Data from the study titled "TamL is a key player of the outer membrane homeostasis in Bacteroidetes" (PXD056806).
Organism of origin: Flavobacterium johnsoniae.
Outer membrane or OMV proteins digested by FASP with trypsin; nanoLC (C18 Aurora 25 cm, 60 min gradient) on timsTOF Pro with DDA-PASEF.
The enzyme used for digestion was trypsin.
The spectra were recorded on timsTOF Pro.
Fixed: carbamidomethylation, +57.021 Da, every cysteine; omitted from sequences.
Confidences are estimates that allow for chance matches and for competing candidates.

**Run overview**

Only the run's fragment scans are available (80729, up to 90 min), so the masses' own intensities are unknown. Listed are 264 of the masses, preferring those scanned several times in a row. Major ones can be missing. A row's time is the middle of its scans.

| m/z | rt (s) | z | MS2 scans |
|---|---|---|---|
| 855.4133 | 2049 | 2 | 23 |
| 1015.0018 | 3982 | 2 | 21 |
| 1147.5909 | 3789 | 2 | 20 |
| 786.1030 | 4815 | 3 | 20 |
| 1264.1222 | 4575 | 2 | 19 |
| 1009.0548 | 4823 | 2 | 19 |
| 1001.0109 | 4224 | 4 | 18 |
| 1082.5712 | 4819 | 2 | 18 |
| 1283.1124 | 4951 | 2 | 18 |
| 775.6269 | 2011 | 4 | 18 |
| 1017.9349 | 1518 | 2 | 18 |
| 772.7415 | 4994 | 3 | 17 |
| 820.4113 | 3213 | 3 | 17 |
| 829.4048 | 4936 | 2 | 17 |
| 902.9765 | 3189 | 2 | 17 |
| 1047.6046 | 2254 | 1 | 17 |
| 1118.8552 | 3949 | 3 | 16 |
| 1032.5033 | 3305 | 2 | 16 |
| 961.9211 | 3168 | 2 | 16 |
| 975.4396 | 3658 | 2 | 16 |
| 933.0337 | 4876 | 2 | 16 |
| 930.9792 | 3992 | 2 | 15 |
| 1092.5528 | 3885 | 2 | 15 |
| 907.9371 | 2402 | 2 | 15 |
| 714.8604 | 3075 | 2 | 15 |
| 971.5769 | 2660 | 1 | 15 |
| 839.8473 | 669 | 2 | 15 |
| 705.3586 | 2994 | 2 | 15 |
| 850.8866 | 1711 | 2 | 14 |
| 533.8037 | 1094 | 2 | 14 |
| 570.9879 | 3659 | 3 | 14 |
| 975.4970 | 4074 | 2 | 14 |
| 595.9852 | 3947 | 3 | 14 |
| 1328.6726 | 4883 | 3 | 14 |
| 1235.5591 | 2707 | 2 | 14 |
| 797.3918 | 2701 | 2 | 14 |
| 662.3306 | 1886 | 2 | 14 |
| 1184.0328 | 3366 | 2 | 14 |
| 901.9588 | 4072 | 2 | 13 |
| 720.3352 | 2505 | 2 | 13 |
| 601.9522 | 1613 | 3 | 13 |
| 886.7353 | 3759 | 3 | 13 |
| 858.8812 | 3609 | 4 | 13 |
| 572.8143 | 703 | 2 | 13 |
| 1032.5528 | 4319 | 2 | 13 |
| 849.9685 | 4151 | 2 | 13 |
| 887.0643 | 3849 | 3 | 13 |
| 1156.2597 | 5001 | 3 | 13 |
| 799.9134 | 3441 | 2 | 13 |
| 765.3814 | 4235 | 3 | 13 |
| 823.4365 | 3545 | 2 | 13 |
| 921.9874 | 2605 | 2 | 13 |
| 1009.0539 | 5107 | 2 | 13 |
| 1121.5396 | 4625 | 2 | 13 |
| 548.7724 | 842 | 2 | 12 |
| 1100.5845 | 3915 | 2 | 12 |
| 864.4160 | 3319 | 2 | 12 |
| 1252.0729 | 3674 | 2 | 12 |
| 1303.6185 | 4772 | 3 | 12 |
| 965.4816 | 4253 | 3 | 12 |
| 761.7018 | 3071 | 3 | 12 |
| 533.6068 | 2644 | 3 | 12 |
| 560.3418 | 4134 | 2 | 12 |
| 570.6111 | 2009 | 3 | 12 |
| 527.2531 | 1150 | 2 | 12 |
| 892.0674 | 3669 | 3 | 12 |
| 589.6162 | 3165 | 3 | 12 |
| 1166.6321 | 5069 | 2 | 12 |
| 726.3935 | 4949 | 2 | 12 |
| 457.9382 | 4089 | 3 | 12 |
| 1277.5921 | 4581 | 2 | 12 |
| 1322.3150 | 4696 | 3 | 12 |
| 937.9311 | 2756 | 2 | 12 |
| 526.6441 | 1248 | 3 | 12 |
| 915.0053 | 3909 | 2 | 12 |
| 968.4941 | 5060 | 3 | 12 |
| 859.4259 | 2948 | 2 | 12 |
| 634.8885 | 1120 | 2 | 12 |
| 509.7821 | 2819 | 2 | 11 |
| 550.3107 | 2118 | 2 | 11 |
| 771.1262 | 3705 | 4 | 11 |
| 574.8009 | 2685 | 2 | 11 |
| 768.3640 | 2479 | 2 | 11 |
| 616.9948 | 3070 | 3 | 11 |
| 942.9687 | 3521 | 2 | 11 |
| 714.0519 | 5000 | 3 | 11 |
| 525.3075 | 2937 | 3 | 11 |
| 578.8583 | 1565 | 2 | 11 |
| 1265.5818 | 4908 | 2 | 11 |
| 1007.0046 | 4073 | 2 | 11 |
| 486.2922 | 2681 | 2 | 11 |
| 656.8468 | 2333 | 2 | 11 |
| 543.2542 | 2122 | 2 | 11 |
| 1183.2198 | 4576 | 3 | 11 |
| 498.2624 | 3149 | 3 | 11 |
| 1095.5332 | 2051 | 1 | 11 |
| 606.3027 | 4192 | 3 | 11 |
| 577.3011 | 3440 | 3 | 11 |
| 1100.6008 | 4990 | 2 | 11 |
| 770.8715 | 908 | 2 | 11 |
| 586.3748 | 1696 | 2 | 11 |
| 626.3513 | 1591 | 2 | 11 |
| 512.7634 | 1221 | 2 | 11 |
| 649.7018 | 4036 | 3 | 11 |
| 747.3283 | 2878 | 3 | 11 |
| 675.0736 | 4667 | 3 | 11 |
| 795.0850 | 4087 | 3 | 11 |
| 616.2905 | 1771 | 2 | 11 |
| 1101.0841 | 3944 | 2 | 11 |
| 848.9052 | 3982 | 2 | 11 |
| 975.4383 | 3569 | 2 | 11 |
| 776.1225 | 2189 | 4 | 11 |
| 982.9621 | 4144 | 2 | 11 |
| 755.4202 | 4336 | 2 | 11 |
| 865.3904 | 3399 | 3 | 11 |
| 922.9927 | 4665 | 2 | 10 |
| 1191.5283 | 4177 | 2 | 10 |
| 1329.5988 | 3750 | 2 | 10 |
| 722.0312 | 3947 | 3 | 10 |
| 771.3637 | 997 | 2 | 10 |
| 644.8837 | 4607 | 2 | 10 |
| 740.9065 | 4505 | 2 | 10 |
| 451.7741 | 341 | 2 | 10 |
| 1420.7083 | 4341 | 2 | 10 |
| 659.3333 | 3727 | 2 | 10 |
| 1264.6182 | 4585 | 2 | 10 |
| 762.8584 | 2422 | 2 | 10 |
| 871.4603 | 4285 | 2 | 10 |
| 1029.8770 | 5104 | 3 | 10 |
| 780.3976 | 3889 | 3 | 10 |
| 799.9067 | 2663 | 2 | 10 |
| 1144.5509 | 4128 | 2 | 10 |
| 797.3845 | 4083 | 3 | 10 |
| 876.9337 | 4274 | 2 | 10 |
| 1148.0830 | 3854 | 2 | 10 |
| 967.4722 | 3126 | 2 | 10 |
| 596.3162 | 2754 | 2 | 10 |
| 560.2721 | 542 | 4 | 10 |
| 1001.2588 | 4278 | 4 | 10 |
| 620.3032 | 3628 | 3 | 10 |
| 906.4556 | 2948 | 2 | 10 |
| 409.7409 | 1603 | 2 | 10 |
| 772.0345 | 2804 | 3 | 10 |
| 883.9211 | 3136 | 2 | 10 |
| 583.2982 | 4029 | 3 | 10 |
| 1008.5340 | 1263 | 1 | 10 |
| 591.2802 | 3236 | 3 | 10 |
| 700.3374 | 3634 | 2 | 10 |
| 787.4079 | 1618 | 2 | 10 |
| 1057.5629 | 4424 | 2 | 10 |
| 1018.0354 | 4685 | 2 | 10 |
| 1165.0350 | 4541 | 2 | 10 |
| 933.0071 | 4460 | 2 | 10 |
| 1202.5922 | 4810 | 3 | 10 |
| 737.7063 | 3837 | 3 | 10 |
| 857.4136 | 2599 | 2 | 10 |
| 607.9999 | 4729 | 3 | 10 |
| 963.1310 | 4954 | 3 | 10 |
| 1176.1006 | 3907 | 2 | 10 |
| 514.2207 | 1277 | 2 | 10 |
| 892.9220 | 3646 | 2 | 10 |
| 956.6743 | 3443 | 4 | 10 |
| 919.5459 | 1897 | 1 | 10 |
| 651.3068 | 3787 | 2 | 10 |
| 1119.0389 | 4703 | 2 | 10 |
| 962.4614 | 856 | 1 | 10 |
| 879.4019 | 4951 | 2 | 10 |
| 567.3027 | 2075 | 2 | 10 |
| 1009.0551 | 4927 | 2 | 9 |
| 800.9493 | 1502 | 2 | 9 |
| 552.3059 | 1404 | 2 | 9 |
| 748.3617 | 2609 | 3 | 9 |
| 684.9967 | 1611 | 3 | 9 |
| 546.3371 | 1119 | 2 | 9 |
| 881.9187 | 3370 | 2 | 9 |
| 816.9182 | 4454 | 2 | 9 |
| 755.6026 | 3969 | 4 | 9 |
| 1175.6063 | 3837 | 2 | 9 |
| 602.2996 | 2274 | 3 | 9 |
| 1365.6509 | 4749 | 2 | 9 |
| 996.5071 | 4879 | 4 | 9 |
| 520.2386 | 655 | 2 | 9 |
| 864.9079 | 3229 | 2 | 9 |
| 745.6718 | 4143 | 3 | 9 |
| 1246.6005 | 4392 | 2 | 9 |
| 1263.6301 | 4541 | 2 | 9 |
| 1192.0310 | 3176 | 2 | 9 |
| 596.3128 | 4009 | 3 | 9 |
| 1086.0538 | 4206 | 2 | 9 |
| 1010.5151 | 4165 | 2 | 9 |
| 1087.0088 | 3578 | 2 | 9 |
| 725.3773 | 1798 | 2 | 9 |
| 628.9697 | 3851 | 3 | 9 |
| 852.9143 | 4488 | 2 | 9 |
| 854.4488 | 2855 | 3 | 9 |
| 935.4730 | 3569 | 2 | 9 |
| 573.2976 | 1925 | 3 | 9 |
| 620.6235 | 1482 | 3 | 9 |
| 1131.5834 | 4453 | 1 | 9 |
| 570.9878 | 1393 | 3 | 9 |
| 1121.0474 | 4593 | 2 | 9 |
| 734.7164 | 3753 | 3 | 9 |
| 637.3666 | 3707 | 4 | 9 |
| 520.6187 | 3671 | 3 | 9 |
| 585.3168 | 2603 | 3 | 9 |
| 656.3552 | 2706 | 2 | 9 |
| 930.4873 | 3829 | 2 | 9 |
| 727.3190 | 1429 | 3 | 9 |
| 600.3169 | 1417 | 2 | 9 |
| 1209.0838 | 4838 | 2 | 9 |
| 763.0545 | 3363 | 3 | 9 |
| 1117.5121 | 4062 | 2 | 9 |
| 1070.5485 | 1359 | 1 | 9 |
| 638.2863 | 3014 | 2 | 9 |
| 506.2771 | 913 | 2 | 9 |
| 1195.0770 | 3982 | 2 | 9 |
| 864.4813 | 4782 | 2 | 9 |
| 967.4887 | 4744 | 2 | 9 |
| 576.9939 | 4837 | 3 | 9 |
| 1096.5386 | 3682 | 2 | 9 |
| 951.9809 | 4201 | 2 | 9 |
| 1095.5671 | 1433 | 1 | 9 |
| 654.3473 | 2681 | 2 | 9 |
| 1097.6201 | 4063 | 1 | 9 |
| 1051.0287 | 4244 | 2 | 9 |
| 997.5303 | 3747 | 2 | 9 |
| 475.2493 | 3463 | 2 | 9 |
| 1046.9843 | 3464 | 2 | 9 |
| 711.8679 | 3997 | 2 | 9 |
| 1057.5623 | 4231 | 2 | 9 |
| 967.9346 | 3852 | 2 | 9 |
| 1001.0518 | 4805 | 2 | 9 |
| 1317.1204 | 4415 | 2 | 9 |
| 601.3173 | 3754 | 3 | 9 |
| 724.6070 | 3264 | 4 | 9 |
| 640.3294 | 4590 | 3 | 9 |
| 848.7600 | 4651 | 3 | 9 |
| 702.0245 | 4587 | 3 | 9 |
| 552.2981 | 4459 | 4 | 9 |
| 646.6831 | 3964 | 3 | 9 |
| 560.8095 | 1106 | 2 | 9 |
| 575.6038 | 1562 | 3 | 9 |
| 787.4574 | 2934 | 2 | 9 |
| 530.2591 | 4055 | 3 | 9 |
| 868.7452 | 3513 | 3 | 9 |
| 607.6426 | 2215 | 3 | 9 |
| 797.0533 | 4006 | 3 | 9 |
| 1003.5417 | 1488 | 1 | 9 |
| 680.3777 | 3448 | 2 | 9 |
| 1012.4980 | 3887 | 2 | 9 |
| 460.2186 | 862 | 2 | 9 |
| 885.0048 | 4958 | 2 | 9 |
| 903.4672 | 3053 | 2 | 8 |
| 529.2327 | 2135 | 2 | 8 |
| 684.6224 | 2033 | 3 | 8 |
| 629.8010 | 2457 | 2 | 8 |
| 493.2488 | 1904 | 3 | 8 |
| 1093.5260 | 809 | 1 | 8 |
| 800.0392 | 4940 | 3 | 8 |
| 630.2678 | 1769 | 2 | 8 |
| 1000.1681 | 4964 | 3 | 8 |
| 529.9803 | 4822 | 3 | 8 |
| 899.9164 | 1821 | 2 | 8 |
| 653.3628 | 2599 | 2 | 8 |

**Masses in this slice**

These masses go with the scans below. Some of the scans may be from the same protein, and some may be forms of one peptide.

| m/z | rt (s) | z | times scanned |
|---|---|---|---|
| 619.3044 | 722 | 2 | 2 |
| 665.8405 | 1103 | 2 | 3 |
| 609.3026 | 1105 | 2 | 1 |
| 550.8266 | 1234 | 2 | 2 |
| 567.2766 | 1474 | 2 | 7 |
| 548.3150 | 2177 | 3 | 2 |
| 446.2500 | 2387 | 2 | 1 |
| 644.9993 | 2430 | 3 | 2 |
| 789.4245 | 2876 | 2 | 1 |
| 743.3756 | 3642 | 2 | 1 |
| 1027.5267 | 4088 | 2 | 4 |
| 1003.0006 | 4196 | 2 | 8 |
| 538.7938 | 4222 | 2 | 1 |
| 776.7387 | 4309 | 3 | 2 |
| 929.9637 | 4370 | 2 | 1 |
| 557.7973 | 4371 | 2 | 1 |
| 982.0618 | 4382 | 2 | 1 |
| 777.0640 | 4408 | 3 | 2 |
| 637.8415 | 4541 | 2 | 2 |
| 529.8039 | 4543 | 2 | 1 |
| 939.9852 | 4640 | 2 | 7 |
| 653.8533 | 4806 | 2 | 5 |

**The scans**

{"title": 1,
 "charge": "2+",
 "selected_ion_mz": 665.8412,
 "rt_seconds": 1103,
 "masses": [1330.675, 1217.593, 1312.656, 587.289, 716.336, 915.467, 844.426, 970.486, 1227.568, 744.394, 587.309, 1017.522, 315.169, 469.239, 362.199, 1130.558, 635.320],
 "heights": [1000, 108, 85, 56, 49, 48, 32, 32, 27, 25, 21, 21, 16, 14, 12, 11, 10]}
Ions assigned:
mz,ion
587.289,y4
716.336,y5
844.426,y6
915.467,y7
1130.558,y9
1217.593,y10
315.169,b3
744.394,b7
970.486,b9
469.239,b5-H2O
1330.675,parent
Leading candidate: ISNTAKEPEWR
Conf.: 99%
Also possible: none in contention
Source protein: Glycosyl hydrolase-like 10 domain-containing protein (Fjoh_4809, A5FAG6)

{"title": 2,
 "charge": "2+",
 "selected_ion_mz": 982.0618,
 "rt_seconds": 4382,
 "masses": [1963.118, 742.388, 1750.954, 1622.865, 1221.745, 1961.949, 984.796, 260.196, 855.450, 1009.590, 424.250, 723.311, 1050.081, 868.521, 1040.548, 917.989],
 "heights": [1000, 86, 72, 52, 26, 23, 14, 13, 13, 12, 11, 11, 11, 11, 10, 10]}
Ions assigned:
mz,ion
742.388,y6
1622.865,y15
1750.954,y16
1221.745,b12
1963.118,parent
Leading candidate: VLKPGGMAILQIPQDLNR
Conf.: 60%
Also possible: something unlisted (40%)
Source protein: Methyltransferase domain-containing protein (SAMN05444388_101144, A0A1M6RNV2), if the peptide is right

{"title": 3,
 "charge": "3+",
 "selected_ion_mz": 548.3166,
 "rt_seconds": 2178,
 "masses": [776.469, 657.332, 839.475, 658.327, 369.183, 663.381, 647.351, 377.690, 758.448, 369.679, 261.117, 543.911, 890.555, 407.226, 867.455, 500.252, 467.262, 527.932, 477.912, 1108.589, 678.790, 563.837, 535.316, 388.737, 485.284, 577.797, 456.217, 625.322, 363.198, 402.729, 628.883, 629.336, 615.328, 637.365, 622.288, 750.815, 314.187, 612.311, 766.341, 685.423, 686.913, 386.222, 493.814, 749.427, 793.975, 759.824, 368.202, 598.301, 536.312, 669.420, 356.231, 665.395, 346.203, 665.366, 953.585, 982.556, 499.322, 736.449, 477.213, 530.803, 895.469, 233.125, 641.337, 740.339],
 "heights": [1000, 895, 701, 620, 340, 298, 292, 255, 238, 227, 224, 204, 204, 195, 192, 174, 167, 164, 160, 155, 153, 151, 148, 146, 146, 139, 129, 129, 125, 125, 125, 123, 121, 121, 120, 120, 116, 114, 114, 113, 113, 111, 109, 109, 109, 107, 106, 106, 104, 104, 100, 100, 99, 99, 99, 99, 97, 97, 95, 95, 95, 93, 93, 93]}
Ions assigned:
mz,ion
407.226,y3
535.316,y4
663.381,y5
776.469,y6
388.737,y6 2+
493.814,y8 2+
628.883,y10 2+
685.423,y11 2+
657.332,b6
377.690,b7 2+
867.455,b8
485.284,y8-NH3 2+
369.183,b4-H2O
629.336,a6
839.475,a8
368.202,int(RNP)
Leading candidate: GDTLRNPLIQKPYK
Conf.: 99%
Also possible: none in contention
Source protein: Glycosyl hydrolase-like 10 domain-containing protein (Fjoh_4809, A5FAG6)

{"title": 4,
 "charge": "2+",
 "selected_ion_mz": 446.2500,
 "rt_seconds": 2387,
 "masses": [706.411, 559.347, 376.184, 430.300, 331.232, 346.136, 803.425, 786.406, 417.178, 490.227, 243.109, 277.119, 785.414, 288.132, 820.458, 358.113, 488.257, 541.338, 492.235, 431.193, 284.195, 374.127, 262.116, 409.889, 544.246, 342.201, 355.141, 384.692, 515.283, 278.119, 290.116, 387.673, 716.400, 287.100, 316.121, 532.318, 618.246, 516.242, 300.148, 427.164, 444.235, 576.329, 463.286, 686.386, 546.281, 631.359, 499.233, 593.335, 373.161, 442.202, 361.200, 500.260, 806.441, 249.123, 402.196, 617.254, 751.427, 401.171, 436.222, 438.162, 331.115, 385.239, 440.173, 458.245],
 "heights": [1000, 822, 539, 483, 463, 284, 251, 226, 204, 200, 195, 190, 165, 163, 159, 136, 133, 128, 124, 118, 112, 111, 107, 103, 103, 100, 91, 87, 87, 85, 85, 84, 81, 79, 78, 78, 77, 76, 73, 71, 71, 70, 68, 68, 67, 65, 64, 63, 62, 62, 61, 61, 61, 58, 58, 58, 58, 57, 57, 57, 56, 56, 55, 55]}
Ions assigned:
mz,ion
331.232,y3
430.300,y4
559.347,y5
706.411,y6
820.458,y7
541.338,y5-H2O
803.425,y7-NH3
544.246,b5-NH3
284.195,int(VLA)
342.201,int(EVL)
376.184,int(FEV)
490.227,int(NFEV)
Leading candidate: ANFEVLAK
Conf.: 99%
Also possible: none in contention
Source protein: Glycosyl hydrolase-like 10 domain-containing protein (Fjoh_4809, A5FAG6)

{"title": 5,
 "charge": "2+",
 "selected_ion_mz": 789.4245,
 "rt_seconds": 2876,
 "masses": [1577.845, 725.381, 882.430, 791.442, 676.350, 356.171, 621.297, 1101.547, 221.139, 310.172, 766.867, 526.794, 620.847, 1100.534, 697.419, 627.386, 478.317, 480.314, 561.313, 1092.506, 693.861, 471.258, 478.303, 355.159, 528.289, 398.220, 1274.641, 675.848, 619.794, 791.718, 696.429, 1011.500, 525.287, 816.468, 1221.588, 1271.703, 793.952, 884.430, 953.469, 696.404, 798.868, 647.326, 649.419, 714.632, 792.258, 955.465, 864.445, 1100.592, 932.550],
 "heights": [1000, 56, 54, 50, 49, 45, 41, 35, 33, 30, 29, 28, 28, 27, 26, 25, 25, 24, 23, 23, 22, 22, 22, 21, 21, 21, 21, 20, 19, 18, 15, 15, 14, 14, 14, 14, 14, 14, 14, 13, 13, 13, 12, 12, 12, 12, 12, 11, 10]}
Ions assigned:
mz,ion
310.172,y2
528.289,y4
882.430,y7
953.469,y8
1100.534,y9
675.848,y11 2+
725.381,y12 2+
478.317,b4
696.429,b6
561.313,b10 2+
1577.845,parent
1101.547,y9 13C
Leading candidate: KVLHFAPEQAFYK
Conf.: 90%
Also possible: none in contention
Source protein: Methyltransferase domain-containing protein (SAMN05444388_101144, A0A1M6RNV2)

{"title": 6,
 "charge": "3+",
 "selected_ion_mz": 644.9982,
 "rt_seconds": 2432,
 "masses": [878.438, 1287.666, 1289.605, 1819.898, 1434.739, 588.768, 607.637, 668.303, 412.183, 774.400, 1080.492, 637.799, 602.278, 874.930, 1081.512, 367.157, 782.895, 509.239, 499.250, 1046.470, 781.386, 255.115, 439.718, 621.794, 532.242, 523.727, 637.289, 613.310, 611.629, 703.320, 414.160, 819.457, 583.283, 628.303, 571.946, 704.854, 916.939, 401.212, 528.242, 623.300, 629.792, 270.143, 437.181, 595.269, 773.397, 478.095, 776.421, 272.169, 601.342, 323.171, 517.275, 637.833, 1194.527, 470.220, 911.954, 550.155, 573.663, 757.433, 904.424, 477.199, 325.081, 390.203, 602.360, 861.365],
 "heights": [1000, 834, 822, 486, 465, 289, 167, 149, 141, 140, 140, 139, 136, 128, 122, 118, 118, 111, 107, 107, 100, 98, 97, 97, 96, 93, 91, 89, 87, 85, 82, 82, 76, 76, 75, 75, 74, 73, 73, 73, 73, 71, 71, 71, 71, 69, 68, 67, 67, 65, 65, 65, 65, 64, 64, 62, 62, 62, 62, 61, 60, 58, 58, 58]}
Ions assigned:
mz,ion
272.169,y2
401.212,y3
1287.666,y11
1434.739,y12
874.930,y15 2+
1819.898,y16
499.250,b5
773.397,y13-H2O 2+
628.303,b6-H2O
470.220,int(PDEK)
Leading candidate: IAGQEFPDEKAFAKEPR
Conf.: 90%
Also possible: none in contention
Source protein: Glycosyl hydrolase-like 10 domain-containing protein (Fjoh_4809, A5FAG6)

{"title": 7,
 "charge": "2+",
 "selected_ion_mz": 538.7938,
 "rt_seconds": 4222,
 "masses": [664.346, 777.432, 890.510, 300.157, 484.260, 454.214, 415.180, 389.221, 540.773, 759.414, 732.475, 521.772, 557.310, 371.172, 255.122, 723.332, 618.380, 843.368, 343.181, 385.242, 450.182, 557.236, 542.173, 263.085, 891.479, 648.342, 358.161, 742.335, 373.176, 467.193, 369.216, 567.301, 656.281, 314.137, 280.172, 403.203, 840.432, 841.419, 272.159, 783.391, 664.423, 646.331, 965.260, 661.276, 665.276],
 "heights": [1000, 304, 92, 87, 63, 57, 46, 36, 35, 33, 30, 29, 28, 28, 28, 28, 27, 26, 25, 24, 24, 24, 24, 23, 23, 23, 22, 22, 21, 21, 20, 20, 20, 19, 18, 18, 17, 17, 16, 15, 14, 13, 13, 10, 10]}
Ions assigned:
mz,ion
454.214,y3
567.301,y4
664.346,y5
777.432,y6
389.221,y6 2+
890.510,y7
300.157,b3
272.159,a3
484.260,int(IPLC)
Leading candidate: GEIIPLCFK
Conf.: 99%
Also possible: none in contention
Source protein: Methyltransferase domain-containing protein (SAMN05444388_101144, A0A1M6RNV2)

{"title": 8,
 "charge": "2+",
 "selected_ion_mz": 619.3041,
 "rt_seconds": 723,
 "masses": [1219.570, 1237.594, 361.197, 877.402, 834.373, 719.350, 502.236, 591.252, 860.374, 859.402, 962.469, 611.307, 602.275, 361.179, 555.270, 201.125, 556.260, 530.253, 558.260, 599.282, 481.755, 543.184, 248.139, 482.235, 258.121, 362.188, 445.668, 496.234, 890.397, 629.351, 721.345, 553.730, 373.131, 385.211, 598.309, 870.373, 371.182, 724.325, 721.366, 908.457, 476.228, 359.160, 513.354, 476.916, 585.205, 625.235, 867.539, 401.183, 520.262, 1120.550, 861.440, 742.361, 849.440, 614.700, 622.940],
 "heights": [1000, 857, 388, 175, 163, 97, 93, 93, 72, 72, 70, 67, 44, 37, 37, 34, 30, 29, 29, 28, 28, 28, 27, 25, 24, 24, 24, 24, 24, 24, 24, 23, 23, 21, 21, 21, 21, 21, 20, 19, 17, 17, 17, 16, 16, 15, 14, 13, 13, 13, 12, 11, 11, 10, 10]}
Ions assigned:
mz,ion
361.197,y2
476.228,y3
591.252,y4
719.350,y5
834.373,y6
962.469,y7
555.270,y8 2+
877.402,b7
258.121,b2-H2O
502.236,b4-NH3
859.402,b7-H2O
860.374,b7-NH3
248.139,a2
1237.594,parent
Leading candidate: QFKDKDDWR
Conf.: 99%
Also possible: none in contention
Source protein: Glycosyl hydrolase-like 10 domain-containing protein (Fjoh_4809, A5FAG6)

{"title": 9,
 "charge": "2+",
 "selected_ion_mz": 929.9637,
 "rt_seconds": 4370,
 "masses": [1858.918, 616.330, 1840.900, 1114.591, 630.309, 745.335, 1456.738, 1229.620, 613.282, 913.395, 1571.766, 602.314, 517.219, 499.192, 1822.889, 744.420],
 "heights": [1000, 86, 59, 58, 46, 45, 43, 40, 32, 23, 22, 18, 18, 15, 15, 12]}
Ions assigned:
mz,ion
616.330,y6
744.420,y7
1114.591,y10
1229.620,y11
1456.738,y13
1571.766,y14
517.219,b5
630.309,b6
745.335,b7
613.282,b6-NH3
913.395,b8-H2O
602.314,a6
1858.918,parent
Leading candidate: STVDNIDWPSKPGLSDK
Conf.: 90%
Also possible: none in contention
Source protein: Glycosyl hydrolase-like 10 domain-containing protein (Fjoh_4809, A5FAG6)

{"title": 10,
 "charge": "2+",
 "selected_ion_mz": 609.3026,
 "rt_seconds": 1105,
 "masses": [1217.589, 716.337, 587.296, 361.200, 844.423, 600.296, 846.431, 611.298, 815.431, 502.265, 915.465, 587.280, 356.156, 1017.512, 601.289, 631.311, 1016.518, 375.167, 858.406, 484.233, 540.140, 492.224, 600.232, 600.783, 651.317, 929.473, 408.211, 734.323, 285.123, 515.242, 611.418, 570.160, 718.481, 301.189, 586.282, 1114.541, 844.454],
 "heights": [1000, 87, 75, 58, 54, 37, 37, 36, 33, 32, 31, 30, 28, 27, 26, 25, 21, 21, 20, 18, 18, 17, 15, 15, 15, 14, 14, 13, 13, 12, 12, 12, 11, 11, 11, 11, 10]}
Relative to scan 1, this peptide measures about 113.08 Da lighter. Recurring here: scan 1's y4, y5, y6 and y7. Moved by the same mass: that scan's b7 to 631.311 (b6 here).
Ions assigned:
mz,ion
361.200,y2
587.296,y4
716.337,y5
844.423,y6
915.465,y7
1016.518,y8
502.265,b5
631.311,b6
285.123,b3-H2O
356.156,b4-H2O
600.296,parent-H2O 2+
600.783,parent-NH3 2+
1217.589,parent
301.189,int(TAK)
1017.512,y8 13C
Leading candidate: SNTAKEPEWR
Conf.: 99%
Also possible: none in contention
Source protein: Glycosyl hydrolase-like 10 domain-containing protein (Fjoh_4809, A5FAG6)

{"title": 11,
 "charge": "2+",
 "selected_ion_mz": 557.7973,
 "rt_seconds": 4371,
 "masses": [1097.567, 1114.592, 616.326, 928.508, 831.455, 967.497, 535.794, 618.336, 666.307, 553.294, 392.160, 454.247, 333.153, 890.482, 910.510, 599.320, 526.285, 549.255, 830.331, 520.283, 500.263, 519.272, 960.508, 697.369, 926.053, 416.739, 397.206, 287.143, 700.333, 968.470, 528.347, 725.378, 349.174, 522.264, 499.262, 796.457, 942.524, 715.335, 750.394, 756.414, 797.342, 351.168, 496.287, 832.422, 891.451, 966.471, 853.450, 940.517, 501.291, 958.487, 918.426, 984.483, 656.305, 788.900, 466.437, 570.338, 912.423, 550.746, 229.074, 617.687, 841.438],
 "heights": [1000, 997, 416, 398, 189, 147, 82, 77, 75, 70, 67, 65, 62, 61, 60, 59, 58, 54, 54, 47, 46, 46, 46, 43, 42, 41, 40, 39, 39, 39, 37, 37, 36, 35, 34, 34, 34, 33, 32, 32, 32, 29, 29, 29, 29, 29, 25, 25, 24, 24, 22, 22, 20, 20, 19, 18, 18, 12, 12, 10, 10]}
Ions assigned:
mz,ion
349.174,y3
519.272,y5
616.326,y6
831.455,y8
928.508,y9
499.262,b4
853.450,b8
968.470,b9
910.510,y9-H2O
Leading candidate: WPSKPGLSDK
Conf.: 99%
Also possible: none in contention
Source protein: Glycosyl hydrolase-like 10 domain-containing protein (Fjoh_4809, A5FAG6)

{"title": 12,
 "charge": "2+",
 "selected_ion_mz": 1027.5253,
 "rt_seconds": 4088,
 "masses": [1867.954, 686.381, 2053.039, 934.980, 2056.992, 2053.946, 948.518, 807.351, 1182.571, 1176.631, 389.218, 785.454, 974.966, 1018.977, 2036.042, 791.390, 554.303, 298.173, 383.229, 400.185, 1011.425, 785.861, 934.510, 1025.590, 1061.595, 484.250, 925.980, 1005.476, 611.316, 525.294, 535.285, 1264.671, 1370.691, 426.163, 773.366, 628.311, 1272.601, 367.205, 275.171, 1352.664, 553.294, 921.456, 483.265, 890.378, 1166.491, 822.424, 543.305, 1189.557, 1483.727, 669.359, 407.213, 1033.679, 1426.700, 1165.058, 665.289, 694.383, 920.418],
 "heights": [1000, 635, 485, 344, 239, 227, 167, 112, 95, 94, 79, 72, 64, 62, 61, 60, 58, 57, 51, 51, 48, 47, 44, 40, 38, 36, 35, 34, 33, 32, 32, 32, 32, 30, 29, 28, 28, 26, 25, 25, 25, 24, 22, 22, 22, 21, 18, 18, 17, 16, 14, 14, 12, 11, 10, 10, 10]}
Ions assigned: nothing assigned
Leading candidate: unidentified

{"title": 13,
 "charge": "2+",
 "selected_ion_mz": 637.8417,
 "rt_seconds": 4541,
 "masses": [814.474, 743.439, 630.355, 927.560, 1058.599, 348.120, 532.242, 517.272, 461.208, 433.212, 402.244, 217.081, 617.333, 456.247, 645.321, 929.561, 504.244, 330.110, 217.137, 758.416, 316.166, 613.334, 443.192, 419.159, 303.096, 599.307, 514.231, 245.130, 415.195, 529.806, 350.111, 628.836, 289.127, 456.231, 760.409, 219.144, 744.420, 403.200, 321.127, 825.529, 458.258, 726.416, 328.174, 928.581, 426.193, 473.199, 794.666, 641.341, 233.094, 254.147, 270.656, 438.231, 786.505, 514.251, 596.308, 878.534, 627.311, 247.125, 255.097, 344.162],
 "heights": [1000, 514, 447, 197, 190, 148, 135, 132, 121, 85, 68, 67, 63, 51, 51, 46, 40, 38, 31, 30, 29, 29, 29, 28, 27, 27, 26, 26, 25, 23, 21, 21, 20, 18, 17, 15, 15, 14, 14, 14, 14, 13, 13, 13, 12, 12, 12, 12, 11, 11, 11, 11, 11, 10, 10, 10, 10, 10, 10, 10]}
Ions assigned:
mz,ion
402.244,y3
517.272,y4
630.355,y5
743.439,y6
814.474,y7
927.560,y8
1058.599,y9
529.806,y9 2+
217.081,b2
348.120,b3
461.208,b4
532.242,b5
645.321,b6
758.416,b7
613.334,y5-NH3
726.416,y6-NH3
330.110,b3-H2O
443.192,b4-H2O
514.231,b5-H2O
627.311,b6-H2O
433.212,a4
504.244,a5
617.333,a6
628.836,parent-H2O 2+
217.137,int(MI-CO)
245.130,int(MI)
316.166,int(MIA)
456.247,int(ILDN)
Leading candidate: SEMIAILDNLR
Conf.: 99%
Also possible: none in contention
Source protein: Glycosyl hydrolase-like 10 domain-containing protein (Fjoh_4809, A5FAG6)

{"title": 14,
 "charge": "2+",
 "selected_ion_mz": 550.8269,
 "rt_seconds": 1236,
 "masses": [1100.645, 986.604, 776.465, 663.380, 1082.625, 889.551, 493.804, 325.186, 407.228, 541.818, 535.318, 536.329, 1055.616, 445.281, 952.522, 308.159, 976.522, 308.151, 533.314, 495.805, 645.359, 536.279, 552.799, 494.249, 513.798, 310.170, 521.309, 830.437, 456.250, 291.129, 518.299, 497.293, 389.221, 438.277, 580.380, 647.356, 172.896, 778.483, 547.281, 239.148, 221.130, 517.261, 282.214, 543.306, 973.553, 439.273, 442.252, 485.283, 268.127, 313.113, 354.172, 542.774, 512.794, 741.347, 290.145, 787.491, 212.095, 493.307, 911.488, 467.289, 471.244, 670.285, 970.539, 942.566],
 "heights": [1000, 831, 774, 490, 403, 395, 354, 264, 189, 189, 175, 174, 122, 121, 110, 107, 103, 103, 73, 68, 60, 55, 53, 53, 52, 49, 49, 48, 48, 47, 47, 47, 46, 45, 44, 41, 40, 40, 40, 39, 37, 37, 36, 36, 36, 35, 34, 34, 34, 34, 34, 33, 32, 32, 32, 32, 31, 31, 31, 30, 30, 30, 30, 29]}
Compared with scan 3, this peptide measures about 542.29 Da lighter. Recurring here: scan 3's y3, y4, y5, y6 and y8 2+.
Ions assigned:
mz,ion
407.228,y3
535.318,y4
663.380,y5
776.465,y6
889.551,y7
445.281,y7 2+
986.604,y8
493.804,y8 2+
325.186,b3
518.299,y4-NH3
308.159,b3-NH3
541.818,parent-H2O 2+
1100.645,parent
580.380,int(PLIQK)
Leading candidate: NPLIQKPYK
Conf.: 99%
Also possible: none in contention
Source protein: Glycosyl hydrolase-like 10 domain-containing protein (Fjoh_4809, A5FAG6)

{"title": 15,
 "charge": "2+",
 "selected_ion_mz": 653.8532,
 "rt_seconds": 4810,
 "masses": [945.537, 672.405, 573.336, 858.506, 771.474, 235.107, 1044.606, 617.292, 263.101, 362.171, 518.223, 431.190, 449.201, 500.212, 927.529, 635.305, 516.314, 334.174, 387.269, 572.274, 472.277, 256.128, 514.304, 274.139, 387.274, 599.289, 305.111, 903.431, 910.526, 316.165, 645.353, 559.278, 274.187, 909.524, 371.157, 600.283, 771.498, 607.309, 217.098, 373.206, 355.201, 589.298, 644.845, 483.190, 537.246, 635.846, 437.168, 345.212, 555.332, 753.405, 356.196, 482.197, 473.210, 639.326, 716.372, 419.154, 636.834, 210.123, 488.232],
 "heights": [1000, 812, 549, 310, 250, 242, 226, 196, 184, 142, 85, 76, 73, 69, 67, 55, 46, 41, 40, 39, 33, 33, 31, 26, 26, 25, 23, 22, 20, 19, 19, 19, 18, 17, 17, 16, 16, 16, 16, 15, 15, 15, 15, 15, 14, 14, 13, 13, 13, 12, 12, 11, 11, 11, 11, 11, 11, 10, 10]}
Ions assigned:
mz,ion
274.187,y2
387.274,y3
516.314,y4
573.336,y5
672.405,y6
771.474,y7
858.506,y8
945.537,y9
1044.606,y10
263.101,b2
362.171,b3
449.201,b4
635.305,b6
927.529,y9-H2O
431.190,b4-H2O
518.223,b5-H2O
617.292,b6-H2O
235.107,a2
334.174,a3
607.309,a6
644.845,parent-H2O 2+
256.128,int(VSS-H2O)
274.139,int(VSS)
373.206,int(VSSV)
Leading candidate: DFVSSVVGEIVR
Conf.: 99%
Also possible: none in contention
Source protein: Glycosyl hydrolase-like 10 domain-containing protein (Fjoh_4809, A5FAG6)

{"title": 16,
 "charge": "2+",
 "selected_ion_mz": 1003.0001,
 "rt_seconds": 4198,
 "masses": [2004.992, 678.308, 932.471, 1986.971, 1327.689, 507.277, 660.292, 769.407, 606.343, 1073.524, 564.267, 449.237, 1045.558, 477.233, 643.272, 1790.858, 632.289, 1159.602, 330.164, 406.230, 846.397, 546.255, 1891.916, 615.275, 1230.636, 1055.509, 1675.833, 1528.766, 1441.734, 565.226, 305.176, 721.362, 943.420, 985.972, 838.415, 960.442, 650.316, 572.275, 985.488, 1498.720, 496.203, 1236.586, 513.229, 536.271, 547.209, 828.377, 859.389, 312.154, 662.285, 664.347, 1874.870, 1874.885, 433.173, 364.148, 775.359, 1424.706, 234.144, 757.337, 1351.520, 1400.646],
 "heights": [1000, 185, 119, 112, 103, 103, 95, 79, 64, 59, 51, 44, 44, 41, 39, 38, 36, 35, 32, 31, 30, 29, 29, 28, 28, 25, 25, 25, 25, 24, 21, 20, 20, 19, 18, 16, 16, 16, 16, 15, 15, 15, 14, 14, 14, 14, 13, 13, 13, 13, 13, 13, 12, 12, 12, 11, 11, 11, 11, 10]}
Ions assigned:
mz,ion
234.144,y2
406.230,y4
507.277,y5
606.343,y6
769.407,y7
932.471,y8
1045.558,y9
1159.602,y10
1230.636,y11
1327.689,y12
664.347,y12 2+
1441.734,y13
721.362,y13 2+
1528.766,y14
1675.833,y15
838.415,y15 2+
1790.858,y16
1891.916,y17
330.164,b3
477.233,b4
564.267,b5
678.308,b6
775.359,b7
846.397,b8
960.442,b9
1073.524,b10
1236.586,b11
1498.720,b13
1424.706,y13-NH3
1874.885,y17-NH3
312.154,b3-H2O
546.255,b5-H2O
660.292,b6-H2O
828.377,b8-H2O
943.420,b9-NH3
1055.509,b10-H2O
449.237,a4
536.271,a5
650.316,a6
2004.992,parent
364.148,int(TDF)
Leading candidate: ITDFSNPANIYYVTTASK
Conf.: 99%
Also possible: none in contention
Source protein: Glycosyl hydrolase-like 10 domain-containing protein (Fjoh_4809, A5FAG6)

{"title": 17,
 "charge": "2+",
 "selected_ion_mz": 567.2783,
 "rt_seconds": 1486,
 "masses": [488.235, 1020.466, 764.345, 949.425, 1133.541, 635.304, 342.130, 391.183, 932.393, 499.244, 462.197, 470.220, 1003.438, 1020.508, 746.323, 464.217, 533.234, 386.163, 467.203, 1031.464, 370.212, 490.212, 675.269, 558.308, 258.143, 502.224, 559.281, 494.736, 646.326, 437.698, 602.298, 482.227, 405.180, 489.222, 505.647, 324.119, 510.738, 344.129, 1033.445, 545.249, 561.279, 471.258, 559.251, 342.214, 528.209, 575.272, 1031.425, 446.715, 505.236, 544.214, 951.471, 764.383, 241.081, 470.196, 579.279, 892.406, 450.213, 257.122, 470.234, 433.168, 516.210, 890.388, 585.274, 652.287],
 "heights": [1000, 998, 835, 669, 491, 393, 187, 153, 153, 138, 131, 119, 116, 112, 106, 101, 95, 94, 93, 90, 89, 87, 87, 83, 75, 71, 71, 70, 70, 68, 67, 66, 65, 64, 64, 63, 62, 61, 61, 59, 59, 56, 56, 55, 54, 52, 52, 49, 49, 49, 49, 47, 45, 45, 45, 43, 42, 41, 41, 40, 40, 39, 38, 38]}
Compared with scan 6, the neutral mass is about 799.43 Da lighter. Recurring here: that scan's b5. Shifted by that mass: scan 6's y11 to 488.235 (y4 here), y12 to 635.304 (y5 here), y16 to 1020.466 (y9 here).
Ions assigned:
mz,ion
391.183,y3
488.235,y4
635.304,y5
764.345,y6
892.406,y7
949.425,y8
1020.466,y9
510.738,y9 2+
370.212,b4
499.244,b5
646.326,b6
258.143,y2-H2O
470.220,y4-H2O
437.698,y7-H2O 2+
932.393,y8-NH3
1003.438,y9-NH3
502.224,y9-NH3 2+
482.227,b5-NH3
342.214,a4
471.258,a5
324.119,int(PDE-H2O)
342.130,int(PDE)
405.180,int(QEF)
462.197,int(GQEF)
Leading candidate: IAGQEFPDEK
Conf.: 99%
Also possible: none in contention
Source protein: Glycosyl hydrolase-like 10 domain-containing protein (Fjoh_4809, A5FAG6)

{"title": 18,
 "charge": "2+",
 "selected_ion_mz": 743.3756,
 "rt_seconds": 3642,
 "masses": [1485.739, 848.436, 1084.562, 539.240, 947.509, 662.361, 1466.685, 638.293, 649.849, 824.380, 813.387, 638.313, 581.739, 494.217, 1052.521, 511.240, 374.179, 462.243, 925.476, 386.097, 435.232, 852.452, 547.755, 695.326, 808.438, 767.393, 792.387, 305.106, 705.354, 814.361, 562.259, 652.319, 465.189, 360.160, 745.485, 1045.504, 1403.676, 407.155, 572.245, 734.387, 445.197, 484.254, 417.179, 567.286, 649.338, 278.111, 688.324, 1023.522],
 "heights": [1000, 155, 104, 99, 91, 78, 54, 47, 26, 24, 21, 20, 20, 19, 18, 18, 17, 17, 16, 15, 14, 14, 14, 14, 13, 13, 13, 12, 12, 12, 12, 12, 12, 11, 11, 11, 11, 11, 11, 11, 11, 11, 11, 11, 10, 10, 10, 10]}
Ions assigned:
mz,ion
435.232,y3
662.361,y5
848.436,y6
947.509,y7
1084.562,y8
649.338,y10 2+
539.240,b5
638.313,b6
824.380,b7
511.240,a5
1485.739,parent
Leading candidate: GMNVHVWLNPYR
Conf.: 99%
Also possible: none in contention
Source protein: Glycosyl hydrolase-like 10 domain-containing protein (Fjoh_4809, A5FAG6)

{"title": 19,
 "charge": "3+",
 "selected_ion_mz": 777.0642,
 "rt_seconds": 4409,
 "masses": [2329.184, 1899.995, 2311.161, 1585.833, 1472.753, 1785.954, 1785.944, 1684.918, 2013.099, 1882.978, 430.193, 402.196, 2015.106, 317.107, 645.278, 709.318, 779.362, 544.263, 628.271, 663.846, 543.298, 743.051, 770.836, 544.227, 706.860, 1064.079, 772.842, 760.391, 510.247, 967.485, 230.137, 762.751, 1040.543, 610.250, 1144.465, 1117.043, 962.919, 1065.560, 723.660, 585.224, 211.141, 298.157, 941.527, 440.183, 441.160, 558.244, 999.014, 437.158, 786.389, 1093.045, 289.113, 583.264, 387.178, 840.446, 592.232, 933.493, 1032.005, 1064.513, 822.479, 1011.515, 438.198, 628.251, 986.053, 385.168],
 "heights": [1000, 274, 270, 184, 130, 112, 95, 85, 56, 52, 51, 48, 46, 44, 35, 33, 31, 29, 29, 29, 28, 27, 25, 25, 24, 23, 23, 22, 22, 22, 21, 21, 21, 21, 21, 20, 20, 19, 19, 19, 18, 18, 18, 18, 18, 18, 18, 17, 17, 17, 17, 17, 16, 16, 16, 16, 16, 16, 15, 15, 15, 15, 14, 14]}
Ions assigned:
mz,ion
1472.753,y12
1585.833,y13
1684.918,y14
1785.954,y15
1899.995,y16
2013.099,y17
1064.079,y18 2+
317.107,b3
430.193,b4
544.227,b5
645.278,b6
1785.944,b16
1882.978,y16-NH3
628.251,b6-NH3
289.113,a3
402.196,a4
2329.184,parent
Leading candidate: SN[+0.9840]NLNTVIFQIRPTADAYYK
Conf.: 70%
Also possible: SNN[+0.9840]LNTVIFQIRPTADAYYK (15%)
Positional isomers that this scan does not fully resolve.
Source protein: Glycosyl hydrolase-like 10 domain-containing protein (Fjoh_4809, A5FAG6)

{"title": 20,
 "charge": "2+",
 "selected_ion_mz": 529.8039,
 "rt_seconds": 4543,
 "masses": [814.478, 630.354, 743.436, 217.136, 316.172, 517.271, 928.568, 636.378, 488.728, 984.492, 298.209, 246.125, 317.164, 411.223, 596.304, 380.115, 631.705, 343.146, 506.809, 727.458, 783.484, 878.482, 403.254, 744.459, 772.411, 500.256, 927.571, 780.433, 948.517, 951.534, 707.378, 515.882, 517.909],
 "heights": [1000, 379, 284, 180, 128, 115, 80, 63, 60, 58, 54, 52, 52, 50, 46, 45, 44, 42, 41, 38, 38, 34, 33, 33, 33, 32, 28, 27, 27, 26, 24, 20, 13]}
Against scan 13, this peptide measures about 216.08 Da lighter. The peaks in common include that scan's y4, y5, y6, y7 and y8. Shifted by that mass: scan 13's b5 to 316.172 (b3 here).
Ions assigned:
mz,ion
517.271,y4
630.354,y5
743.436,y6
814.478,y7
927.571,y8
316.172,b3
217.136,a2
Leading candidate: MIAILDNLR
Conf.: 99%
Also possible: none in contention
Source protein: Glycosyl hydrolase-like 10 domain-containing protein (Fjoh_4809, A5FAG6)

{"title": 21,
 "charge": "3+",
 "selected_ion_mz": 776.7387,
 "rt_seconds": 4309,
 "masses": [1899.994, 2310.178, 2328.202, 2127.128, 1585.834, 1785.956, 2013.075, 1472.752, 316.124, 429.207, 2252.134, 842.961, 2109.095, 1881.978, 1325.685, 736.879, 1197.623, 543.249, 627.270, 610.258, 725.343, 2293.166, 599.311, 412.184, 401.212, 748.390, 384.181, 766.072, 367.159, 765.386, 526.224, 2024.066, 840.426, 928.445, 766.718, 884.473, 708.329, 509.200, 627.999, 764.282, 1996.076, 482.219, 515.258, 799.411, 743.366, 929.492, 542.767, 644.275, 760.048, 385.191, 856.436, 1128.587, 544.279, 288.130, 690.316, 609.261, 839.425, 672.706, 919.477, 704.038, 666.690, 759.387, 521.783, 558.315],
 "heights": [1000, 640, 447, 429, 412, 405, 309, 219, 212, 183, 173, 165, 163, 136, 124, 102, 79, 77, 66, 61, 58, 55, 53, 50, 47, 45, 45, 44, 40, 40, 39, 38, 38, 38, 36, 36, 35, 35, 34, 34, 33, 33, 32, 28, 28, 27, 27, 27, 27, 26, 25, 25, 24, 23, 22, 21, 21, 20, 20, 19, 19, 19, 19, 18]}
Ions assigned:
mz,ion
544.279,y4
928.445,y8
542.767,y9 2+
1197.623,y10
599.311,y10 2+
1325.685,y11
1472.752,y12
736.879,y12 2+
1585.834,y13
842.961,y14 2+
1785.956,y15
1899.994,y16
2013.075,y17
2127.128,y18
316.124,b3
429.207,b4
543.249,b5
743.366,b7
856.436,b8
884.473,y15-H2O 2+
1881.978,y16-H2O
1996.076,y17-NH3
2109.095,y18-H2O
412.184,b4-NH3
526.224,b5-NH3
627.270,b6-NH3
839.425,b8-NH3
919.477,b17-H2O 2+
288.130,a3
401.212,a4
515.258,a5
2328.202,parent
Leading candidate: SNNLNTVIFQIRPTADAYYK
Conf.: 99%
Also possible: none in contention
Source protein: Glycosyl hydrolase-like 10 domain-containing protein (Fjoh_4809, A5FAG6)

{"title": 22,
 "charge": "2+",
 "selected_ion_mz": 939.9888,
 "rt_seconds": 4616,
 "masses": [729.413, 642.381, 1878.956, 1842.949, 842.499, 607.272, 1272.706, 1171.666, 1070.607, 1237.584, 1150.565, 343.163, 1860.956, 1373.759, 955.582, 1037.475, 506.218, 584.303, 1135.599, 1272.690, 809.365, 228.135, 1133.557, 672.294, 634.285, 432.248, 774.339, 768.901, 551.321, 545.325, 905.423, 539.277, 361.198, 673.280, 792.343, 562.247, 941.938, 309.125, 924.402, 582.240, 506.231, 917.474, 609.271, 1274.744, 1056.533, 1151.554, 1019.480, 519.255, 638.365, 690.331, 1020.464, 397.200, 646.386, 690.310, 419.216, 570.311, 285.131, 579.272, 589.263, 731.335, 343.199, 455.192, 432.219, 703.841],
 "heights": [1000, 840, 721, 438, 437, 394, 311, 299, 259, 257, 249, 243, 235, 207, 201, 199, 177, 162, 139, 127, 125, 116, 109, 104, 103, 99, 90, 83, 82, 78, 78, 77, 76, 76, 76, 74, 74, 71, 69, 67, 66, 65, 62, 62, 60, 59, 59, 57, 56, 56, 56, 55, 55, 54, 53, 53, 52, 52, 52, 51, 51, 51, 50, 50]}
Ions assigned:
mz,ion
432.248,y4
545.325,y5
642.381,y6
729.413,y7
842.499,y8
955.582,y9
1070.607,y10
1171.666,y11
1272.706,y12
1373.759,y13
768.901,y14 2+
228.135,b2
343.163,b3
506.231,b4
607.272,b5
809.365,b7
924.402,b8
1037.475,b9
1150.565,b10
1237.584,b11
343.199,y3-H2O
589.263,b5-H2O
690.310,b6-H2O
792.343,b7-NH3
1019.480,b9-H2O
1020.464,b9-NH3
1133.557,b10-NH3
Leading candidate: NLDYTTTDLLSPLADVK
Conf.: 99%
Also possible: none in contention
Source protein: Methyltransferase domain-containing protein (SAMN05444388_101144, A0A1M6RNV2)

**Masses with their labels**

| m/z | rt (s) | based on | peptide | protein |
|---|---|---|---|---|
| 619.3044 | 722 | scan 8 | QFKDKDDWR | Glycosyl hydrolase-like 10 domain-containing protein (A5FAG6) |
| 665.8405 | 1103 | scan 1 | ISNTAKEPEWR | Glycosyl hydrolase-like 10 domain-containing protein (A5FAG6) |
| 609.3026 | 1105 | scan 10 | SNTAKEPEWR | Glycosyl hydrolase-like 10 domain-containing protein (A5FAG6) |
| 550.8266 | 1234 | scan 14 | NPLIQKPYK | Glycosyl hydrolase-like 10 domain-containing protein (A5FAG6) |
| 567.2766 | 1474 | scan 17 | IAGQEFPDEK | Glycosyl hydrolase-like 10 domain-containing protein (A5FAG6) |
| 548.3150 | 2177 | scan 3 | GDTLRNPLIQKPYK | Glycosyl hydrolase-like 10 domain-containing protein (A5FAG6) |
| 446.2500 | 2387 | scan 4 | ANFEVLAK | Glycosyl hydrolase-like 10 domain-containing protein (A5FAG6) |
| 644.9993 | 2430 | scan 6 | IAGQEFPDEKAFAKEPR | Glycosyl hydrolase-like 10 domain-containing protein (A5FAG6) |
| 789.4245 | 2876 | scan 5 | KVLHFAPEQAFYK | Methyltransferase domain-containing protein (A0A1M6RNV2) |
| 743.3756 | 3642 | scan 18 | GMNVHVWLNPYR | Glycosyl hydrolase-like 10 domain-containing protein (A5FAG6) |
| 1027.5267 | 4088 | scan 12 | no label | - |
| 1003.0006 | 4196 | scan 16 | ITDFSNPANIYYVTTASK | Glycosyl hydrolase-like 10 domain-containing protein (A5FAG6) |
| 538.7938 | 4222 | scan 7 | GEIIPLCFK | Methyltransferase domain-containing protein (A0A1M6RNV2) |
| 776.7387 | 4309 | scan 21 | SNNLNTVIFQIRPTADAYYK | Glycosyl hydrolase-like 10 domain-containing protein (A5FAG6) |
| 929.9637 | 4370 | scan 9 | STVDNIDWPSKPGLSDK | Glycosyl hydrolase-like 10 domain-containing protein (A5FAG6) |
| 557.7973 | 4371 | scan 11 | WPSKPGLSDK | Glycosyl hydrolase-like 10 domain-containing protein (A5FAG6) |
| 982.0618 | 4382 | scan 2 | VLKPGGMAILQIPQDLNR (uncertain) | Methyltransferase domain-containing protein (A0A1M6RNV2), if the peptide is right |
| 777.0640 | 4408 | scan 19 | SN[+0.9840]NLNTVIFQIRPTADAYYK (site uncertain) | Glycosyl hydrolase-like 10 domain-containing protein (A5FAG6) |
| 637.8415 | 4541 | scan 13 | SEMIAILDNLR | Glycosyl hydrolase-like 10 domain-containing protein (A5FAG6) |
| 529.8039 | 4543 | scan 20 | MIAILDNLR | Glycosyl hydrolase-like 10 domain-containing protein (A5FAG6) |
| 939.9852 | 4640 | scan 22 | NLDYTTTDLLSPLADVK | Methyltransferase domain-containing protein (A0A1M6RNV2) |
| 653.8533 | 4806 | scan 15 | DFVSSVVGEIVR | Glycosyl hydrolase-like 10 domain-containing protein (A5FAG6) |

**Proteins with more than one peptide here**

- Scans 1, 3, 4, 6, 8, 9, 10, 11, 13, 14, 15, 16, 17, 18, 19, 20 and 21: 16 peptides of Glycosyl hydrolase-like 10 domain-containing protein (Fjoh_4809, A5FAG6). These scans cover residues 33-49, 53-83, 117-128, 169-180, 198-223, 306-313, 333-343, 376-389 and 443-460 of its 493 residues.
- Scans 5, 7 and 22: 3 peptides of Methyltransferase domain-containing protein (SAMN05444388_101144, A0A1M6RNV2). These scans cover residues 91-103, 110-126 and 246-254 of its 257 residues. Scan 2 may belong here too.